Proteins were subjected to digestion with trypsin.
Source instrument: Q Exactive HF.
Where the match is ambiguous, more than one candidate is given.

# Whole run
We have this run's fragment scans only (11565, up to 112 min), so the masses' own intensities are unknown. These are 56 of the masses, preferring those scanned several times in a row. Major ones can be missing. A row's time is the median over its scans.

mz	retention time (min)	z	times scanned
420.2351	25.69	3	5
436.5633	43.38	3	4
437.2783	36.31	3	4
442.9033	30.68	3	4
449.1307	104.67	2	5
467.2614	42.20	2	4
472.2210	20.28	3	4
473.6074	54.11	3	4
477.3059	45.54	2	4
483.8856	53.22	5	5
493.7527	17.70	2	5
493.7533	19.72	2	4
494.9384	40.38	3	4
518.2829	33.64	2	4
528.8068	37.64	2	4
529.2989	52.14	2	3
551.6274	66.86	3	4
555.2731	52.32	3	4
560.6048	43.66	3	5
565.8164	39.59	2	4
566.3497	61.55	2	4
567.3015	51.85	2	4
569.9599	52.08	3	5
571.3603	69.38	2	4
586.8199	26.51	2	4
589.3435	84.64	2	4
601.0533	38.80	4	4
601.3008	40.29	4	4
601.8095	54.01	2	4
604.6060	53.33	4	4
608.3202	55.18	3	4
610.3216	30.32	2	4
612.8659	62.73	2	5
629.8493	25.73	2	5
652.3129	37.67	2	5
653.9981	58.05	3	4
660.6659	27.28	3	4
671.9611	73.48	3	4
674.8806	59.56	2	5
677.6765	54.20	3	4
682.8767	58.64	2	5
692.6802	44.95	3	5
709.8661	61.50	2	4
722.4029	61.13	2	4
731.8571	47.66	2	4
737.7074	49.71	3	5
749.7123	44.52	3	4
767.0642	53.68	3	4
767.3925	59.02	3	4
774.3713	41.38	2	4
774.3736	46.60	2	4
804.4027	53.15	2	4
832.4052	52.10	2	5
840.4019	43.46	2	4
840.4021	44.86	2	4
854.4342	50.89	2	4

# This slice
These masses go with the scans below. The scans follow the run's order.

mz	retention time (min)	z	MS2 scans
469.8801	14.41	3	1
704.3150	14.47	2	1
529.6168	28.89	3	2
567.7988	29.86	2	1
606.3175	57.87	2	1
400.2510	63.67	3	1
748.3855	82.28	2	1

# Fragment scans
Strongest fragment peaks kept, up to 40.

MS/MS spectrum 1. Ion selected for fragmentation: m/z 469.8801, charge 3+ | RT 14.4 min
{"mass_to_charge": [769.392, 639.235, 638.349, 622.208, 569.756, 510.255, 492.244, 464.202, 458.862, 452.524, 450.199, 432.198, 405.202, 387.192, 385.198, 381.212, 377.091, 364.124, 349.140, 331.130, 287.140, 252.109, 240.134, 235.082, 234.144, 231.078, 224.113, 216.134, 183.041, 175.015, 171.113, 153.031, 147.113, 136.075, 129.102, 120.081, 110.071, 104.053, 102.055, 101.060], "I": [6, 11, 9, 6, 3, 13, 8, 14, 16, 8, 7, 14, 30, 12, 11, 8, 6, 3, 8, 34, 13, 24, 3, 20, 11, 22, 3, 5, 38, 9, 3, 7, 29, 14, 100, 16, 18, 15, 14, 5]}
Best match: NHEEEMKEFSK
Confidence: 0.99
Peaks accounted for: y1-H2O = 129.102; y1 = 147.113; b2 = 252.109; b2-NH3 = 235.082; Imm-H = 110.071; Imm-F = 120.081; Imm-M = 104.053; Imm-E = 102.055; prec-NH3+++ = 464.202; y4 = 510.255; y2 = 234.144; y6++ = 385.198; b5 = 639.235; y5 = 638.349; y3 = 381.212; y4-H2O = 492.244; b5-NH3 = 622.208; y6 = 769.392; y2-H2O = 216.134; b3-NH3 = 364.124; a2 = 224.113; y9-H2O++ = 569.756

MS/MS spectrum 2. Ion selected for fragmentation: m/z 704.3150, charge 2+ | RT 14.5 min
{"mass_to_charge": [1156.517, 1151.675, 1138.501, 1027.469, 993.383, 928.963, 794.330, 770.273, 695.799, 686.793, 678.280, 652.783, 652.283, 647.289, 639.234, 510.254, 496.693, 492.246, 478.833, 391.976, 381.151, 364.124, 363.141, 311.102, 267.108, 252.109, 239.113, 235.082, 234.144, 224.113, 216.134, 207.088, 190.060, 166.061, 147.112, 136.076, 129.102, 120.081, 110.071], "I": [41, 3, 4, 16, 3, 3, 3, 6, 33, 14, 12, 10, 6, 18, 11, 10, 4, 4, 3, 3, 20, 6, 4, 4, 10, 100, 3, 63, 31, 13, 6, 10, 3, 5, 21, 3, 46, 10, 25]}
Same neutral mass as scan 1, at another charge and at about the same time. The peaks in common include scan 1's b2, b5, y1, y2 and y4.
Best match: NHEEEMKEFSK
Confidence: 0.99
Peaks accounted for: b2 = 252.109; b2-NH3 = 235.082; y1-H2O = 129.102; y9 = 1156.517; prec-NH3++ = 695.799; y2 = 234.144; Imm-H = 110.071; y1 = 147.112; b3 = 381.151; y10++ = 647.289; y8 = 1027.469; a2 = 224.113; b5 = 639.234; int HE = 267.108; Imm-F = 120.081; y4 = 510.254; b3-NH3 = 364.124; b6 = 770.273; y2-H2O = 216.134; y4-H2O = 492.246; y9-H2O = 1138.501; b3-H2O = 363.141; int HE-CO = 239.113

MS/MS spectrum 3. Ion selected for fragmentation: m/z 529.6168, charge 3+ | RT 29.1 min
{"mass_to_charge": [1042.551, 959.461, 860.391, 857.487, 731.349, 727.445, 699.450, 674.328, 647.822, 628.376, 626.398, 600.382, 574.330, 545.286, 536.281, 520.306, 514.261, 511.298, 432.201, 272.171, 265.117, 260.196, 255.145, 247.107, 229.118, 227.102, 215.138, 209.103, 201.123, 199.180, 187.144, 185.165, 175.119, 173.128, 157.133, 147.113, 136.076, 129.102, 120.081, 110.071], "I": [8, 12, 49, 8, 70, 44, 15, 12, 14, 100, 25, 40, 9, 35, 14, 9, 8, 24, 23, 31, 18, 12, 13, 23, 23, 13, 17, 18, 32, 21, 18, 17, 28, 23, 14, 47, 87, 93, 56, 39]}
Best match: RVVSSVVEGELC(cam)PR
Confidence: 0.99
Peaks accounted for: b6 = 628.376; y6 = 731.349; b2-NH3++ = 120.081; y7 = 860.391; b7 = 727.445; a6 = 600.382; y4 = 545.286; int VE-CO = 201.123; y2 = 272.171; y1 = 175.119; b5-H2O = 511.298; y3 = 432.201; int VE = 229.118; a7 = 699.450; y2-NH3 = 255.145; y8 = 959.461; y5 = 674.328; b10 = 1042.551

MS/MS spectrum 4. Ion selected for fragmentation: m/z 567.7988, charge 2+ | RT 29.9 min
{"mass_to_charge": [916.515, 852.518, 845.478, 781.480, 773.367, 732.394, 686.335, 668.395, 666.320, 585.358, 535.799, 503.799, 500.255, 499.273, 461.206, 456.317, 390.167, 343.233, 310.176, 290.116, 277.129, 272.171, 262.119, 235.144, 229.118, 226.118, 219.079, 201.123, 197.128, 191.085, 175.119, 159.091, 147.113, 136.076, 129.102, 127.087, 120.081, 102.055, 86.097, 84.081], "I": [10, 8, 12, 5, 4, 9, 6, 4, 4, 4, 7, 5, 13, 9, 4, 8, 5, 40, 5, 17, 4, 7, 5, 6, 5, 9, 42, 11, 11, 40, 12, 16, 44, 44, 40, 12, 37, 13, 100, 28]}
Best match: M(ox)AALM(ox)ELPVK
Confidence: 0.99
Peaks accounted for: Imm-L/I = 86.097; y1 = 147.113; b2 = 219.079; a2 = 191.085; y3 = 343.233; y1-H2O = 129.102; Imm-K-NH3 = 84.081; b3 = 290.116; Imm-E = 102.055; y7 = 845.478; int PV = 197.128; y8 = 916.515; b3-CH4SO = 226.118; y6 = 732.394; y4 = 456.317; y8-CH4SO = 852.518; prec-CH4SO++ = 535.799; y7-CH4SO = 781.480; int LM(ox)E = 390.167; a3 = 262.119; y6-CH4SO = 668.395; y5 = 585.358; int ALM(ox)E = 461.206

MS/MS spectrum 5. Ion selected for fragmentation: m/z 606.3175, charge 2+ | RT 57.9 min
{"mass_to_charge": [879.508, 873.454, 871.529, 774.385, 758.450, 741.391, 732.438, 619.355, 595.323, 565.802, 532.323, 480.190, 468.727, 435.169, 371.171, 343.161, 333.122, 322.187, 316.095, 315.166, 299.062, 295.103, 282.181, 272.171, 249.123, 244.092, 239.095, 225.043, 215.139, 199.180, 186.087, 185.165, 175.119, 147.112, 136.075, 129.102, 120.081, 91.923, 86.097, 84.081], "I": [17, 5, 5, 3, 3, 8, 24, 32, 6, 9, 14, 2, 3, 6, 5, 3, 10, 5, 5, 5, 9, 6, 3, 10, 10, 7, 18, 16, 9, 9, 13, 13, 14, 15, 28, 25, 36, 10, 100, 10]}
Best match: ANM(ox)FLSPLFR
Confidence: 0.99
Peaks accounted for: Imm-L/I = 86.097; Imm-F = 120.081; y5 = 619.355; y6 = 732.438; y7 = 879.508; y4 = 532.323; y1 = 175.119; b2 = 186.087; b3 = 333.122; y2 = 322.187; b3-NH3 = 316.095; b4 = 480.190

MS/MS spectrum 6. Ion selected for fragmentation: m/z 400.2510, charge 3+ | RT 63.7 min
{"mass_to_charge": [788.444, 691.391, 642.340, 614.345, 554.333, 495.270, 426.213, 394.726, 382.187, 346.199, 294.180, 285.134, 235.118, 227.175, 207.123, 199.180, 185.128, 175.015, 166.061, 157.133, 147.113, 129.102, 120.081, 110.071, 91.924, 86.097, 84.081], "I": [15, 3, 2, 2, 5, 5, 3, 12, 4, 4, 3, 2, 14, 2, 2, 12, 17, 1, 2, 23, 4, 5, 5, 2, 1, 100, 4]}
Best match: LALIPHFLFK
Confidence: 0.99
Peaks accounted for: Imm-L/I = 86.097; a2 = 157.133; b2 = 185.128; y6 = 788.444; int PH = 235.118; y6++ = 394.726; int LI-CO = 199.180; y1-H2O = 129.102; int IPHF = 495.270; y4 = 554.333; Imm-F = 120.081; Imm-K-NH3 = 84.081; y5++ = 346.199; int PHF = 382.187; y1 = 147.113; y2 = 294.180; y5 = 691.391; int PH-CO = 207.123; Imm-H = 110.071; int PHFLF = 642.340; int HF = 285.134; int LI = 227.175

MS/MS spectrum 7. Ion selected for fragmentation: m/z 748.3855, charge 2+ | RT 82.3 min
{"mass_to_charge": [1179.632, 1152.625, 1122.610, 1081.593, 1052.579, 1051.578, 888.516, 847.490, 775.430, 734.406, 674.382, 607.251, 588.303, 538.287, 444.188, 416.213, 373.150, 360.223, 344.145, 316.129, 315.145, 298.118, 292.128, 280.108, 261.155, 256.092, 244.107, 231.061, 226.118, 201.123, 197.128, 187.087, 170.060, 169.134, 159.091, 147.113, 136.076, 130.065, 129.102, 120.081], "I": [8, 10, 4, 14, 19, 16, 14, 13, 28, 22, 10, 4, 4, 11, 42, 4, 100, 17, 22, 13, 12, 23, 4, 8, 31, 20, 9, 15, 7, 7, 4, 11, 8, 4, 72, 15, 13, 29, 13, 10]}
Best match: DDIASFLPVYLDK
Confidence: 0.99
Peaks accounted for: b3 = 344.145; y6 = 734.406; y1 = 147.113; b2 = 231.061; y9 = 1081.593; y1-H2O = 129.102; Imm-Y = 136.076; y7 = 847.490; y4 = 538.287; y10 = 1152.625; Imm-F = 120.081; int PVYLD = 588.303

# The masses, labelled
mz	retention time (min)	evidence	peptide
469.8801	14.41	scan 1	NHEEEMKEFSK
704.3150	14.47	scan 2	NHEEEMKEFSK
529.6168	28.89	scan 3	RVVSSVVEGELC(cam)PR
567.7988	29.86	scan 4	M(ox)AALM(ox)ELPVK
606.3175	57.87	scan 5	ANM(ox)FLSPLFR
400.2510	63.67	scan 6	LALIPHFLFK
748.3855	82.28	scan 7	DDIASFLPVYLDK